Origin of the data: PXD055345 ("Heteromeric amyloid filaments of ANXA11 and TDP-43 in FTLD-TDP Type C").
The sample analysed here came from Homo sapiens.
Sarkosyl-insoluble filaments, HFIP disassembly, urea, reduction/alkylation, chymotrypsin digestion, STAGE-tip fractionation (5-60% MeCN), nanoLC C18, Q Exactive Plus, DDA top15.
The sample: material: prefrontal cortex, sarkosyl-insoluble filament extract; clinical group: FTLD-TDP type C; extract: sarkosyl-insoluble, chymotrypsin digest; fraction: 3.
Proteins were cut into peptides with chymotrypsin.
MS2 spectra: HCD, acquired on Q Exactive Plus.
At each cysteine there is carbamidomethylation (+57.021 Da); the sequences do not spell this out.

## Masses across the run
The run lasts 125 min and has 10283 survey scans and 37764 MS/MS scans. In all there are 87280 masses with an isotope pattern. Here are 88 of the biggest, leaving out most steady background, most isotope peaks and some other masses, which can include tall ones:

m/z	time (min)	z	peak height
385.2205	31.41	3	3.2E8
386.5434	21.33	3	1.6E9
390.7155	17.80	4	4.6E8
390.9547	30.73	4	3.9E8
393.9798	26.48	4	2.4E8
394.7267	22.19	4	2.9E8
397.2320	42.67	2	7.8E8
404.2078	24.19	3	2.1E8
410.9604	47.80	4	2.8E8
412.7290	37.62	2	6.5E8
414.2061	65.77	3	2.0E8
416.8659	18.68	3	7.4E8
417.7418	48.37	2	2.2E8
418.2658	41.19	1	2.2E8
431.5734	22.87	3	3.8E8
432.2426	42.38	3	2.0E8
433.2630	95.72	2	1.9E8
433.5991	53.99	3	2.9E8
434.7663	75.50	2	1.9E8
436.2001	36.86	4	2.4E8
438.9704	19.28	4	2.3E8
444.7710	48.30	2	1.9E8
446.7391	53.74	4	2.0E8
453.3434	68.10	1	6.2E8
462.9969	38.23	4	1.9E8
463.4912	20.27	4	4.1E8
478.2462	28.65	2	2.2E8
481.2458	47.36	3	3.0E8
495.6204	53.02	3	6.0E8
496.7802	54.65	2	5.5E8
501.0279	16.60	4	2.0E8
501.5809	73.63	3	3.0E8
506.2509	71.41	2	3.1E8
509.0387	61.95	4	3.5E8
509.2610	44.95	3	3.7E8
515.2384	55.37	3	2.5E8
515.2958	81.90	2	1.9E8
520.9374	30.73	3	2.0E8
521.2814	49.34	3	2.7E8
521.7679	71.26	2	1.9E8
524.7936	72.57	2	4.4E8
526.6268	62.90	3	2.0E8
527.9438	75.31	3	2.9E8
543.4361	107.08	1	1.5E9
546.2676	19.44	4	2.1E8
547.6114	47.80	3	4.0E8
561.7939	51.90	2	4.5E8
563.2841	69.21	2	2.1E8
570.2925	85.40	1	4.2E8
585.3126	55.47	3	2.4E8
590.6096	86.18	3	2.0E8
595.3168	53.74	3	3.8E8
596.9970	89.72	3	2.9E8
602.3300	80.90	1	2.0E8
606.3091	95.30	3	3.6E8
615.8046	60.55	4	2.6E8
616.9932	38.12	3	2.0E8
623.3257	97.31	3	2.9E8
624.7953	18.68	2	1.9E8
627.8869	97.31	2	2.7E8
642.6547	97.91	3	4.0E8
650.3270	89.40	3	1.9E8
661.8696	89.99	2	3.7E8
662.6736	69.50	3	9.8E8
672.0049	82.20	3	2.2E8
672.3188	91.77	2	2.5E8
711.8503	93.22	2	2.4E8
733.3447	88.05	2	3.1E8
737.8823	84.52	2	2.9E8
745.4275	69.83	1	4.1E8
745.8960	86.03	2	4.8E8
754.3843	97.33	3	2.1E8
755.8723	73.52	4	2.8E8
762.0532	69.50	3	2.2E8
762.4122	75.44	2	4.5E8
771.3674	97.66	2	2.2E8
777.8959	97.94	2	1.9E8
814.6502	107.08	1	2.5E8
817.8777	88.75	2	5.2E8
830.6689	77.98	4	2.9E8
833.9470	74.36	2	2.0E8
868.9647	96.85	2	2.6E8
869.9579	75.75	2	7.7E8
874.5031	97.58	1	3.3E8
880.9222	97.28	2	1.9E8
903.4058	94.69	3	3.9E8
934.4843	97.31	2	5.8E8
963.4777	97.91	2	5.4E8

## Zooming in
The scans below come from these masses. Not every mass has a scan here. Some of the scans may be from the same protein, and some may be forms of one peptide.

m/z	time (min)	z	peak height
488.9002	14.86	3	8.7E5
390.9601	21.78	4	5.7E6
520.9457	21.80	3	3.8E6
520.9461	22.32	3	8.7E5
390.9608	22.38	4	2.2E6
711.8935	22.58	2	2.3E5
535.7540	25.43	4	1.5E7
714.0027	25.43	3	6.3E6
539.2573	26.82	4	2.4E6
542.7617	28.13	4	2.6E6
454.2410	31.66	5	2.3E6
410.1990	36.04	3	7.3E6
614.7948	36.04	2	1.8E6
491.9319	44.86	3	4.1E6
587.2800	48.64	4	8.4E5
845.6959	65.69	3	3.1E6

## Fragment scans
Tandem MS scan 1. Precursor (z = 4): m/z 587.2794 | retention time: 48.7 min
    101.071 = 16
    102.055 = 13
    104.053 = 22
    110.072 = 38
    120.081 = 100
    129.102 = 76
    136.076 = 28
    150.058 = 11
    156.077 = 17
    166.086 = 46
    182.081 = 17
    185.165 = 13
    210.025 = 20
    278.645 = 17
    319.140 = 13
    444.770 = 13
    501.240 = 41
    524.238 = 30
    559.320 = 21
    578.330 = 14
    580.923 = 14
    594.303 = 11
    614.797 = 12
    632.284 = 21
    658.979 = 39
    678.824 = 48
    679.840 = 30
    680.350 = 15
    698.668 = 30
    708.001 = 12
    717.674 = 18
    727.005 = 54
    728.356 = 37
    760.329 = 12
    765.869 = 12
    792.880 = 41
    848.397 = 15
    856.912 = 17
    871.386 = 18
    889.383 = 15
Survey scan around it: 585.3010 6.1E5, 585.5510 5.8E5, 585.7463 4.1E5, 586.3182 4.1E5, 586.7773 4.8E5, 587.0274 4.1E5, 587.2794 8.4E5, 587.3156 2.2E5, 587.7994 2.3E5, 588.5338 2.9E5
Putative IDs: {"SRQEMQEVQSSRSGRGGNFGF as its M+2 isotope": 0.90}
Peak identities:
    101.071 = 16 "imm. Q"
    102.055 = 13 "imm. E"
    104.053 = 22 "imm. M"
    110.072 = 38 "?"
    120.081 = 100 "imm. F"
    129.102 = 76 "?"
    136.076 = 28 "?"
    150.058 = 11 "?"
    156.077 = 17 "?"
    166.086 = 46 "y1"
    182.081 = 17 "?"
    185.165 = 13 "?"
    210.025 = 20 "?"
    278.645 = 17 "?"
    319.140 = 13 "int GNF"
    444.770 = 13 "?"
    501.240 = 41 "b4"
    524.238 = 30 "?"
    559.320 = 21 "?"
    578.330 = 14 "?"
    580.923 = 14 "?"
    594.303 = 11 "?"
    614.797 = 12 "y12++"
    632.284 = 21 "b5"
    658.979 = 39 "b18+++"
    678.824 = 48 "y13++"
    679.840 = 30 "?"
    680.350 = 15 "?"
    698.668 = 30 "?"
    708.001 = 12 "b19+++"
    717.674 = 18 "?"
    727.005 = 54 "b20+++"
    728.356 = 37 "y14++"
    760.329 = 12 "?"
    765.869 = 12 "?"
    792.880 = 41 "y15++"
    848.397 = 15 "y16-NH3++"
    856.912 = 17 "y16++"
    871.386 = 18 "?"
    889.383 = 15 "b7"

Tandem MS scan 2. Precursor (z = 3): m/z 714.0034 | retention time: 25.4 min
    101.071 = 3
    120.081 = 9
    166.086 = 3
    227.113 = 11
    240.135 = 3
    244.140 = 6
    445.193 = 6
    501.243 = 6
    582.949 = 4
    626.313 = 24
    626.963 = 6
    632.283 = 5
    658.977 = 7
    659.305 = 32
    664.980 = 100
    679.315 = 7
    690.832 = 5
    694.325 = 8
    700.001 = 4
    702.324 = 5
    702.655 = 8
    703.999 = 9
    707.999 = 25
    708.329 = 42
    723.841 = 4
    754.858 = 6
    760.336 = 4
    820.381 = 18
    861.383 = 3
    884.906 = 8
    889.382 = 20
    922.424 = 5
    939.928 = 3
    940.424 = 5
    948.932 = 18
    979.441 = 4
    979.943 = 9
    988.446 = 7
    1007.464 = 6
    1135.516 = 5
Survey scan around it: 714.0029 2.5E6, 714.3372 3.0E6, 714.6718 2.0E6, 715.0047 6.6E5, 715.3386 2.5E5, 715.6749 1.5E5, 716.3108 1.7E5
Putative IDs: {"SRQEMQEVQSSRSGRGGNF": 0.99}
Peak identities:
    101.071 = 3 "imm. Q"
    120.081 = 9 "imm. F"
    166.086 = 3 "y1"
    227.113 = 11 "b2-NH3"
    240.135 = 3 "?"
    244.140 = 6 "b2"
    445.193 = 6 "b7++"
    501.243 = 6 "b4"
    582.949 = 4 "?"
    626.313 = 24 "y12++"
    626.963 = 6 "?"
    632.283 = 5 "b5"
    658.977 = 7 "?"
    659.305 = 32 "?"
    664.980 = 100 "?"
    679.315 = 7 "?"
    690.832 = 5 "y13++"
    694.325 = 8 "y7"
    700.001 = 4 "?"
    702.324 = 5 "?"
    702.655 = 8 "?"
    703.999 = 9 "?"
    707.999 = 25 "precursor-H2O+++"
    708.329 = 42 "precursor-NH3+++"
    723.841 = 4 "b12++"
    754.858 = 6 "y14++"
    760.336 = 4 "b6"
    820.381 = 18 "y15++"
    861.383 = 3 "a7"
    884.906 = 8 "y16++"
    889.382 = 20 "b7"
    922.424 = 5 "b17-NH3++"
    939.928 = 3 "y17-H2O++"
    940.424 = 5 "y17-NH3++"
    948.932 = 18 "y17++"
    979.441 = 4 "b18-NH3++"
    979.943 = 9 "b18-NH3++ isotope"
    988.446 = 7 "b8"
    1007.464 = 6 "y10-NH3"
    1135.516 = 5 "y11-NH3"

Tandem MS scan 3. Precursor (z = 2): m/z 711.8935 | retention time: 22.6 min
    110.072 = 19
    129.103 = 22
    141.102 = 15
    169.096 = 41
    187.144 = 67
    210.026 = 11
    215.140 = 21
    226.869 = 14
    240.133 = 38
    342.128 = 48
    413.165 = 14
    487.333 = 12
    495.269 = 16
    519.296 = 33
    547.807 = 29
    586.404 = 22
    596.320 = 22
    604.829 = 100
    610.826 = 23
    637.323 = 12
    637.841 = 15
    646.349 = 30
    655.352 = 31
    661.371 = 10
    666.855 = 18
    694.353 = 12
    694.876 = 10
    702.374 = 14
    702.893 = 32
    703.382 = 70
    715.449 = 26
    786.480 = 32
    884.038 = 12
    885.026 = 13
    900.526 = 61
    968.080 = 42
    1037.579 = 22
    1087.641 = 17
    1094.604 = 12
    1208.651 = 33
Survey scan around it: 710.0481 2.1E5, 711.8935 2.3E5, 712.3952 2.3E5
Putative IDs: {"TINGHNAEVRKAL": 0.99}
Peak identities:
    110.072 = 19 "imm. H"
    129.103 = 22 "?"
    141.102 = 15 "?"
    169.096 = 41 "?"
    187.144 = 67 "a2"
    210.026 = 11 "?"
    215.140 = 21 "b2"
    226.869 = 14 "?"
    240.133 = 38 "?"
    342.128 = 48 "?"
    413.165 = 14 "?"
    487.333 = 12 "y4"
    495.269 = 16 "?"
    519.296 = 33 "y9++"
    547.807 = 29 "y10++"
    586.404 = 22 "y5"
    596.320 = 22 "y11-NH3++"
    604.829 = 100 "y11++"
    610.826 = 23 "b11++"
    637.323 = 12 "?"
    637.841 = 15 "b12-NH3++"
    646.349 = 30 "b12++"
    655.352 = 31 "?"
    661.371 = 10 "y12++"
    666.855 = 18 "?"
    694.353 = 12 "?"
    694.876 = 10 "?"
    702.374 = 14 "?"
    702.893 = 32 "precursor-H2O++"
    703.382 = 70 "precursor-NH3++"
    715.449 = 26 "y6"
    786.480 = 32 "y7"
    884.038 = 12 "?"
    885.026 = 13 "?"
    900.526 = 61 "y8"
    968.080 = 42 "?"
    1037.579 = 22 "y9"
    1087.641 = 17 "?"
    1094.604 = 12 "y10"
    1208.651 = 33 "y11"

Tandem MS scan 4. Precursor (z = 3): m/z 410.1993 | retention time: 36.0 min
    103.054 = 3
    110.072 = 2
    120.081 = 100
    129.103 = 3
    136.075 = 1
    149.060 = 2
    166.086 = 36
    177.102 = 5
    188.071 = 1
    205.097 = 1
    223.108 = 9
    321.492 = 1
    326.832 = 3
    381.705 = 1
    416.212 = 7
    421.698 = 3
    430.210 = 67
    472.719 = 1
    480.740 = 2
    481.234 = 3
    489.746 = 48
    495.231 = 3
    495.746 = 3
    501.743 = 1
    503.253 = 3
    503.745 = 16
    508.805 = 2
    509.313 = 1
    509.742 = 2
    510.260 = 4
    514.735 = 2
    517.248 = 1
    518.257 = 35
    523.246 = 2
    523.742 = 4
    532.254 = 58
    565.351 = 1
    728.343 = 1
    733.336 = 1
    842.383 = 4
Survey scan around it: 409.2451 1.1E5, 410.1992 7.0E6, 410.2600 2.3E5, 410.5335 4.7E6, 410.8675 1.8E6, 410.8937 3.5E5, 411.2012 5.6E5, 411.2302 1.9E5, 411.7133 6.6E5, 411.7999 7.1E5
Putative IDs: {"SSRSGRGGNFGF": 0.90}
Peak identities:
    103.054 = 3 "?"
    110.072 = 2 "?"
    120.081 = 100 "imm. F"
    129.103 = 3 "?"
    136.075 = 1 "?"
    149.060 = 2 "?"
    166.086 = 36 "y1"
    177.102 = 5 "?"
    188.071 = 1 "?"
    205.097 = 1 "y2-H2O"
    223.108 = 9 "y2"
    321.492 = 1 "?"
    326.832 = 3 "?"
    381.705 = 1 "?"
    416.212 = 7 "?"
    421.698 = 3 "b9-NH3++"
    430.210 = 67 "b9++"
    472.719 = 1 "?"
    480.740 = 2 "?"
    481.234 = 3 "?"
    489.746 = 48 "?"
    495.231 = 3 "b10-NH3++"
    495.746 = 3 "?"
    501.743 = 1 "?"
    503.253 = 3 "?"
    503.745 = 16 "b10++"
    508.805 = 2 "?"
    509.313 = 1 "?"
    509.742 = 2 "?"
    510.260 = 4 "?"
    514.735 = 2 "?"
    517.248 = 1 "?"
    518.257 = 35 "?"
    523.246 = 2 "b11-H2O++"
    523.742 = 4 "b11-NH3++"
    532.254 = 58 "b11++"
    565.351 = 1 "?"
    728.343 = 1 "b8-NH3"
    733.336 = 1 "?"
    842.383 = 4 "b9-NH3"

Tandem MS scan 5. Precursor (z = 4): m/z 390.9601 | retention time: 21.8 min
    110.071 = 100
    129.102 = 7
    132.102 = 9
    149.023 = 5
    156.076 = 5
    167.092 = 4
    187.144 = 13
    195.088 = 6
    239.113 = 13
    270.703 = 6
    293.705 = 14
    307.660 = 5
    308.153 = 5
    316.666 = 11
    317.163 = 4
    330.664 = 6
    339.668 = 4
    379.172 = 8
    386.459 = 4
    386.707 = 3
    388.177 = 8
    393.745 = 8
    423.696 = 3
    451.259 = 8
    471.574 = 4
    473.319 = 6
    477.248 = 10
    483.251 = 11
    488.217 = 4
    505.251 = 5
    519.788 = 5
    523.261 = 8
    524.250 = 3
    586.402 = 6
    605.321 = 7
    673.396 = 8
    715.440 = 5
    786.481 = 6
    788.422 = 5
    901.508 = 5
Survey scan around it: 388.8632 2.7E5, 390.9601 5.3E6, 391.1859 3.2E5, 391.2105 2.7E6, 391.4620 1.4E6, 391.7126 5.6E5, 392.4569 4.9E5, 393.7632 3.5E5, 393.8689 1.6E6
Compared with scan 3, this peptide measures about 138.04 Da heavier. Shared peaks include that scan's y5, y6 and y7.
Putative IDs: {"HTINGHN[Deamidated]AEVRKAL": 0.99}
Peak identities:
    110.071 = 100 "imm. H"
    129.102 = 7 "?"
    132.102 = 9 "y1"
    149.023 = 5 "?"
    156.076 = 5 "?"
    167.092 = 4 "int GH-CO"
    187.144 = 13 "?"
    195.088 = 6 "int GH"
    239.113 = 13 "b2"
    270.703 = 6 "?"
    293.705 = 14 "y5++"
    307.660 = 5 "?"
    308.153 = 5 "?"
    316.666 = 11 "?"
    317.163 = 4 "?"
    330.664 = 6 "b6++"
    339.668 = 4 "?"
    379.172 = 8 "b7-H2O++"
    386.459 = 4 "precursor-H2O++++"
    386.707 = 3 "precursor-NH3++++"
    388.177 = 8 "b7++"
    393.745 = 8 "y7++"
    423.696 = 3 "b8++"
    451.259 = 8 "y8++"
    471.574 = 4 "?"
    473.319 = 6 "?"
    477.248 = 10 "b13+++"
    483.251 = 11 "?"
    488.217 = 4 "b9++"
    505.251 = 5 "b5-H2O"
    519.788 = 5 "y9++"
    523.261 = 8 "b5"
    524.250 = 3 "?"
    586.402 = 6 "y5"
    605.321 = 7 "y11++"
    673.396 = 8 "?"
    715.440 = 5 "y6"
    786.481 = 6 "y7"
    788.422 = 5 "?"
    901.508 = 5 "y8"

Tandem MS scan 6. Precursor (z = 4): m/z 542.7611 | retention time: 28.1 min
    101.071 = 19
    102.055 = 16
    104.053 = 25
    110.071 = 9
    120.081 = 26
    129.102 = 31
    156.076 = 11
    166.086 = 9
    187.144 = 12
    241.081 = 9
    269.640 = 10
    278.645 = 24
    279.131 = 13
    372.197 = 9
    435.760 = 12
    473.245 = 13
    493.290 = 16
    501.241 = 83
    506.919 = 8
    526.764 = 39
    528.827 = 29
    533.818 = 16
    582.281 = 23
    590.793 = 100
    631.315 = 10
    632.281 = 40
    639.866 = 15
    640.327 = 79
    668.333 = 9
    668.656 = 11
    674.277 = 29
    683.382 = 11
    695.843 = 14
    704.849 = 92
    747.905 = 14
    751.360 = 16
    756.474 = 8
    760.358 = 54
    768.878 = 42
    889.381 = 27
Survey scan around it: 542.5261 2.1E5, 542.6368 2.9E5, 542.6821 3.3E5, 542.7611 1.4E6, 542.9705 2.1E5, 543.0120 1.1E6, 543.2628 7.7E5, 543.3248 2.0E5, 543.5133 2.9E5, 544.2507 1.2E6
Putative IDs: {"SRQEMQEVQSSRSGR[Dimethyl]GGNF": 0.20, "SRQEMQEVQSSR[Dimethyl]SGRGGNF": 0.20}
These differ only in where the modification sits.
Peak identities, assuming the first:
    101.071 = 19 "imm. Q"
    102.055 = 16 "imm. E"
    104.053 = 25 "imm. M"
    110.071 = 9 "?"
    120.081 = 26 "imm. F"
    129.102 = 31 "?"
    156.076 = 11 "?"
    166.086 = 9 "y1"
    187.144 = 12 "?"
    241.081 = 9 "?"
    269.640 = 10 "?"
    278.645 = 24 "?"
    279.131 = 13 "?"
    372.197 = 9 "b3"
    435.760 = 12 "?"
    473.245 = 13 "a4"
    493.290 = 16 "?"
    501.241 = 83 "b4"
    506.919 = 8 "?"
    526.764 = 39 "y10++"
    528.827 = 29 "?"
    533.818 = 16 "?"
    582.281 = 23 "y11-NH3++"
    590.793 = 100 "y11++"
    631.315 = 10 "?"
    632.281 = 40 "b5"
    639.866 = 15 "?"
    640.327 = 79 "y12++"
    668.333 = 9 "?"
    668.656 = 11 "?"
    674.277 = 29 "?"
    683.382 = 11 "?"
    695.843 = 14 "y13-H2O++"
    704.849 = 92 "y13++"
    747.905 = 14 "?"
    751.360 = 16 "?"
    756.474 = 8 "?"
    760.358 = 54 "y14-NH3++"
    768.878 = 42 "y14++"
    889.381 = 27 "b7"

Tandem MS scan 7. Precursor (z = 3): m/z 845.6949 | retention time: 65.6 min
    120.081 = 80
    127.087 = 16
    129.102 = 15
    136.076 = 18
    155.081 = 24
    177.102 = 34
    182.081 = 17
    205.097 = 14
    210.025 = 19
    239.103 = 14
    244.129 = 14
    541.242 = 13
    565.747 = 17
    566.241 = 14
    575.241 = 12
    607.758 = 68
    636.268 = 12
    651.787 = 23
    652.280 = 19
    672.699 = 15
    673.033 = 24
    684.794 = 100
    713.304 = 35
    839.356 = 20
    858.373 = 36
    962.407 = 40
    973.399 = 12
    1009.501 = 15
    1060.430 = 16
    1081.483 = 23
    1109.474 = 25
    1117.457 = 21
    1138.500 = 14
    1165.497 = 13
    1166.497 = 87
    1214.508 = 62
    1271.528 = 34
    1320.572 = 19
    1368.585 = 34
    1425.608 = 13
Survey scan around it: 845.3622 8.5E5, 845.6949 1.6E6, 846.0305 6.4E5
Putative IDs: {"GFGDSRGGGGNFGPGPGSN[Deamidated]FRGGSDGY as its M+1 isotope": 0.90}
Peak identities:
    120.081 = 80 "imm. F"
    127.087 = 16 "int GP-CO"
    129.102 = 15 "?"
    136.076 = 18 "imm. Y"
    155.081 = 24 "int GP"
    177.102 = 34 "a2"
    182.081 = 17 "y1"
    205.097 = 14 "b2"
    210.025 = 19 "?"
    239.103 = 14 "y2"
    244.129 = 14 "?"
    541.242 = 13 "?"
    565.747 = 17 "?"
    566.241 = 14 "?"
    575.241 = 12 "b13-NH3++"
    607.758 = 68 "y12++"
    636.268 = 12 "y13++"
    651.787 = 23 "b15-H2O++"
    652.280 = 19 "b15-NH3++"
    672.699 = 15 "?"
    673.033 = 24 "?"
    684.794 = 100 "y14++"
    713.304 = 35 "y15++"
    839.356 = 20 "precursor-H2O+++"
    858.373 = 36 "y8"
    962.407 = 40 "b11"
    973.399 = 12 "y9"
    1009.501 = 15 "?"
    1060.430 = 16 "y10"
    1081.483 = 23 "a12"
    1109.474 = 25 "b12"
    1117.457 = 21 "y11"
    1138.500 = 14 "a13"
    1165.497 = 13 "y25++"
    1166.497 = 87 "b13"
    1214.508 = 62 "y12"
    1271.528 = 34 "y13"
    1320.572 = 19 "b15"
    1368.585 = 34 "y14"
    1425.608 = 13 "y15"

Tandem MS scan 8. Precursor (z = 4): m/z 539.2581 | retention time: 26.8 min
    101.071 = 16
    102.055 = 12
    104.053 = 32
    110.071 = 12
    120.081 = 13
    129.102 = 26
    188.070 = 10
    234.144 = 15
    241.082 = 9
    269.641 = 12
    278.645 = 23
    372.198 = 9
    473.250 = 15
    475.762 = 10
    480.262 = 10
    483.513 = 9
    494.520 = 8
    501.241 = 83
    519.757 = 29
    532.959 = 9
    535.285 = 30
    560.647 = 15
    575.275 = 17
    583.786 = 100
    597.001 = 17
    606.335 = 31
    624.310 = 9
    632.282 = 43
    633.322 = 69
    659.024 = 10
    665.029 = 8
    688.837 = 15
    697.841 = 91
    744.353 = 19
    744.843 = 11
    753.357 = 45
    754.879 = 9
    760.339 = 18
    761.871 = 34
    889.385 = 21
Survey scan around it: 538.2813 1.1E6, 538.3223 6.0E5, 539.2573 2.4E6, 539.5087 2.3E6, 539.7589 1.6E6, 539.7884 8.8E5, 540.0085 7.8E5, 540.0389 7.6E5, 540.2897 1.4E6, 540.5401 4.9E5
Putative IDs: {"SRQEMQEVQSSRSGR[Methyl]GGNF": 0.20, "SRQEMQEVQSSR[Methyl]SGRGGNF": 0.20}
These differ only in where the modification sits.
Peak identities, assuming the first:
    101.071 = 16 "imm. Q"
    102.055 = 12 "imm. E"
    104.053 = 32 "imm. M"
    110.071 = 12 "?"
    120.081 = 13 "imm. F"
    129.102 = 26 "?"
    188.070 = 10 "?"
    234.144 = 15 "?"
    241.082 = 9 "?"
    269.641 = 12 "?"
    278.645 = 23 "?"
    372.198 = 9 "b3"
    473.250 = 15 "?"
    475.762 = 10 "?"
    480.262 = 10 "?"
    483.513 = 9 "?"
    494.520 = 8 "?"
    501.241 = 83 "b4"
    519.757 = 29 "y10++"
    532.959 = 9 "?"
    535.285 = 30 "?"
    560.647 = 15 "?"
    575.275 = 17 "y11-NH3++"
    583.786 = 100 "y11++"
    597.001 = 17 "?"
    606.335 = 31 "?"
    624.310 = 9 "y12-H2O++"
    632.282 = 43 "b5"
    633.322 = 69 "y12++"
    659.024 = 10 "?"
    665.029 = 8 "?"
    688.837 = 15 "y13-H2O++"
    697.841 = 91 "y13++"
    744.353 = 19 "?"
    744.843 = 11 "?"
    753.357 = 45 "y14-NH3++"
    754.879 = 9 "?"
    760.339 = 18 "b6"
    761.871 = 34 "y14++"
    889.385 = 21 "b7"

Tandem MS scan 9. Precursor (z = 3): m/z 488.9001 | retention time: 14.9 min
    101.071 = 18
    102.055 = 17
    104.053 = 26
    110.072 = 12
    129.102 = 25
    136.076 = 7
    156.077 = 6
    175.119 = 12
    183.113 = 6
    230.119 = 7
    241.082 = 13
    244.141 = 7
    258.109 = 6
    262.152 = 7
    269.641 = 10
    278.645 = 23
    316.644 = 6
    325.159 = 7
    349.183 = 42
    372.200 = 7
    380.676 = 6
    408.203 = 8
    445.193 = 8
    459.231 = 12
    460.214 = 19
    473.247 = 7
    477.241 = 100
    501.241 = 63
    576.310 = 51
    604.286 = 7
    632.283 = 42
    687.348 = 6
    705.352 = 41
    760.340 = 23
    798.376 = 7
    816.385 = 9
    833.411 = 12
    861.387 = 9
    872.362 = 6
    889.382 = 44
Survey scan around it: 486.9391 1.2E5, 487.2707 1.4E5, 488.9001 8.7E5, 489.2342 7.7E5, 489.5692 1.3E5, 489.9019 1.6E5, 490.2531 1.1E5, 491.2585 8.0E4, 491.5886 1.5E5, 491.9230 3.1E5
Against scan 2, the neutral mass is about 675.31 Da lighter. Shared peaks include scan 2's b2, b4, b5, b6, b7 and b7++.
Putative IDs: {"SRQEMQEVQSSR": 0.99}
Peak identities:
    101.071 = 18 "imm. Q"
    102.055 = 17 "imm. E"
    104.053 = 26 "imm. M"
    110.072 = 12 "?"
    129.102 = 25 "?"
    136.076 = 7 "?"
    156.077 = 6 "?"
    175.119 = 12 "y1"
    183.113 = 6 "?"
    230.119 = 7 "y4-H2O++"
    241.082 = 13 "?"
    244.141 = 7 "b2"
    258.109 = 6 "int QE"
    262.152 = 7 "y2"
    269.641 = 10 "?"
    278.645 = 23 "?"
    316.644 = 6 "b5++"
    325.159 = 7 "?"
    349.183 = 42 "y3"
    372.200 = 7 "b3"
    380.676 = 6 "b6++"
    408.203 = 8 "y7-H2O++"
    445.193 = 8 "b7++"
    459.231 = 12 "y4-H2O"
    460.214 = 19 "y4-NH3"
    473.247 = 7 "a4"
    477.241 = 100 "y4"
    501.241 = 63 "b4"
    576.310 = 51 "y5"
    604.286 = 7 "a5"
    632.283 = 42 "b5"
    687.348 = 6 "y6-H2O"
    705.352 = 41 "y6"
    760.340 = 23 "b6"
    798.376 = 7 "?"
    816.385 = 9 "y7-NH3"
    833.411 = 12 "y7"
    861.387 = 9 "a7"
    872.362 = 6 "b7-NH3"
    889.382 = 44 "b7"

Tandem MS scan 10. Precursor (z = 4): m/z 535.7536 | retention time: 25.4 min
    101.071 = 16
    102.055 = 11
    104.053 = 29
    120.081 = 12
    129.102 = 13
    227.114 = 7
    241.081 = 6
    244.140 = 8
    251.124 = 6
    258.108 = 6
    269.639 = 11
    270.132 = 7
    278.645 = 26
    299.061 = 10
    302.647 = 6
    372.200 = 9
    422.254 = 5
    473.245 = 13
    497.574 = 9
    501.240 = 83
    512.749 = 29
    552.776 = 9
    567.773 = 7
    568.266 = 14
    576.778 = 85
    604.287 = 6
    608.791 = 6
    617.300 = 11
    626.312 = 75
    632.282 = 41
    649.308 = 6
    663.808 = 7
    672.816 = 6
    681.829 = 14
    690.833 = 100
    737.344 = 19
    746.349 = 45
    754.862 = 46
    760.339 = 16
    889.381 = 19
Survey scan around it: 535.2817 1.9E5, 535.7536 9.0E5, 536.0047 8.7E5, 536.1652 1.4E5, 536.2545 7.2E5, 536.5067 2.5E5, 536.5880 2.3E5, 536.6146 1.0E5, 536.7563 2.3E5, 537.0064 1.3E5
Same neutral mass as scan 2, at another charge and at about the same time. Shared peaks include scan 2's b2, b4, b5, b6, b7, y12++, y13++ and y14++.
Putative IDs: {"SRQEMQEVQSSRSGRGGNF": 0.90}
Peak identities:
    101.071 = 16 "imm. Q"
    102.055 = 11 "imm. E"
    104.053 = 29 "imm. M"
    120.081 = 12 "imm. F"
    129.102 = 13 "?"
    227.114 = 7 "b2-NH3"
    241.081 = 6 "?"
    244.140 = 8 "b2"
    251.124 = 6 "b4++"
    258.108 = 6 "int QE"
    269.639 = 11 "?"
    270.132 = 7 "?"
    278.645 = 26 "?"
    299.061 = 10 "?"
    302.647 = 6 "?"
    372.200 = 9 "b3"
    422.254 = 5 "?"
    473.245 = 13 "a4"
    497.574 = 9 "?"
    501.240 = 83 "b4"
    512.749 = 29 "y10++"
    552.776 = 9 "?"
    567.773 = 7 "y11-H2O++"
    568.266 = 14 "y11-NH3++"
    576.778 = 85 "y11++"
    604.287 = 6 "a5"
    608.791 = 6 "?"
    617.300 = 11 "y12-H2O++"
    626.312 = 75 "y12++"
    632.282 = 41 "b5"
    649.308 = 6 "?"
    663.808 = 7 "?"
    672.816 = 6 "?"
    681.829 = 14 "y13-H2O++"
    690.833 = 100 "y13++"
    737.344 = 19 "?"
    746.349 = 45 "y14-NH3++"
    754.862 = 46 "y14++"
    760.339 = 16 "b6"
    889.381 = 19 "b7"

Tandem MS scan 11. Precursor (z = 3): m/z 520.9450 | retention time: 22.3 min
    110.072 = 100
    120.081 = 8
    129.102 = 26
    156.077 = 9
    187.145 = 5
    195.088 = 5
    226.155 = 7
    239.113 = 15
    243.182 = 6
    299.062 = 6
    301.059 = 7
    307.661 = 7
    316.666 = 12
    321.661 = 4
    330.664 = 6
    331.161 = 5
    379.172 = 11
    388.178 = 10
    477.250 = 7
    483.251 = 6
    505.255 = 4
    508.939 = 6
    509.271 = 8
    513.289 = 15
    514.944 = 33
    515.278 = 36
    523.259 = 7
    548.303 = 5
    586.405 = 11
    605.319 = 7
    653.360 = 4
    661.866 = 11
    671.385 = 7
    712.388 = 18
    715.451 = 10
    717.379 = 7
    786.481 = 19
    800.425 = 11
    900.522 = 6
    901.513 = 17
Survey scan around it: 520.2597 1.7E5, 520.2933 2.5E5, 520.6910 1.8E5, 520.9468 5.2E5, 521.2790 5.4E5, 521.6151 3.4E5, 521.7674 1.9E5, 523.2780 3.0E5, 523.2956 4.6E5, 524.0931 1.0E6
The same neutral mass as scan 5, at another charge. Recurring here: that scan's b5, b6++, b7++, y5, y6, y7, y8 and y11++.
Putative IDs: {"HTINGHN[Deamidated]AEVRKAL": 0.98}
Peak identities:
    110.072 = 100 "imm. H"
    120.081 = 8 "?"
    129.102 = 26 "?"
    156.077 = 9 "?"
    187.145 = 5 "?"
    195.088 = 5 "int GH"
    226.155 = 7 "?"
    239.113 = 15 "b2"
    243.182 = 6 "?"
    299.062 = 6 "?"
    301.059 = 7 "?"
    307.661 = 7 "?"
    316.666 = 12 "?"
    321.661 = 4 "b6-H2O++"
    330.664 = 6 "b6++"
    331.161 = 5 "?"
    379.172 = 11 "b7-H2O++"
    388.178 = 10 "b7++"
    477.250 = 7 "?"
    483.251 = 6 "?"
    505.255 = 4 "b5-H2O"
    508.939 = 6 "?"
    509.271 = 8 "?"
    513.289 = 15 "?"
    514.944 = 33 "precursor-H2O+++"
    515.278 = 36 "precursor-NH3+++"
    523.259 = 7 "b5"
    548.303 = 5 "y10++"
    586.405 = 11 "y5"
    605.319 = 7 "y11++"
    653.360 = 4 "y12-NH3++"
    661.866 = 11 "y12++"
    671.385 = 7 "?"
    712.388 = 18 "y13++"
    715.451 = 10 "y6"
    717.379 = 7 "?"
    786.481 = 19 "y7"
    800.425 = 11 "?"
    900.522 = 6 "?"
    901.513 = 17 "y8"

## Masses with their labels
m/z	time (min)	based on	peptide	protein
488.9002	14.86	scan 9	SRQEMQEVQSSR	HNRNPA2B1
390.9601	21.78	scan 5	HTINGHN[Deamidated]AEVRKAL	HNRNPA2B1
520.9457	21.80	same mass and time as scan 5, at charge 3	HTINGHN[Deamidated]AEVRKAL	HNRNPA2B1
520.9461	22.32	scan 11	HTINGHN[Deamidated]AEVRKAL	HNRNPA2B1
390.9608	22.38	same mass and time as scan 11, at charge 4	HTINGHN[Deamidated]AEVRKAL	HNRNPA2B1
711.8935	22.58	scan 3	TINGHNAEVRKAL	HNRNPA2B1
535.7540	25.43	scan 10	SRQEMQEVQSSRSGRGGNF	HNRNPA2B1
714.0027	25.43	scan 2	SRQEMQEVQSSRSGRGGNF	HNRNPA2B1
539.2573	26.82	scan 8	SRQEMQEVQSSRSGR[Methyl]GGNF (only a guess)	HNRNPA2B1, if the peptide is right
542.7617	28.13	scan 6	SRQEMQEVQSSRSGR[Dimethyl]GGNF (only a guess)	HNRNPA2B1, if the peptide is right
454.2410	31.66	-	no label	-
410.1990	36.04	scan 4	SSRSGRGGNFGF	HNRNPA2B1
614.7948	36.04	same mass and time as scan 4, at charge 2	SSRSGRGGNFGF	HNRNPA2B1
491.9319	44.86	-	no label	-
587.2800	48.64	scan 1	SRQEMQEVQSSRSGRGGNFGF as its M+2 isotope	HNRNPA2B1
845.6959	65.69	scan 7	GFGDSRGGGGNFGPGPGSN[Deamidated]FRGGSDGY as its M+1 isotope	HNRNPA2B1

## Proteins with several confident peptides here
- Scans 1, 2, 3, 4, 5, 7, 9, 10 and 11: 7 peptides of Heterogeneous nuclear ribonucleoproteins A2/B1 (HNRNPA2B1, P22626). These scans cover residues 175-234 of its 353 residues. Scans 6 and 8 may belong here too.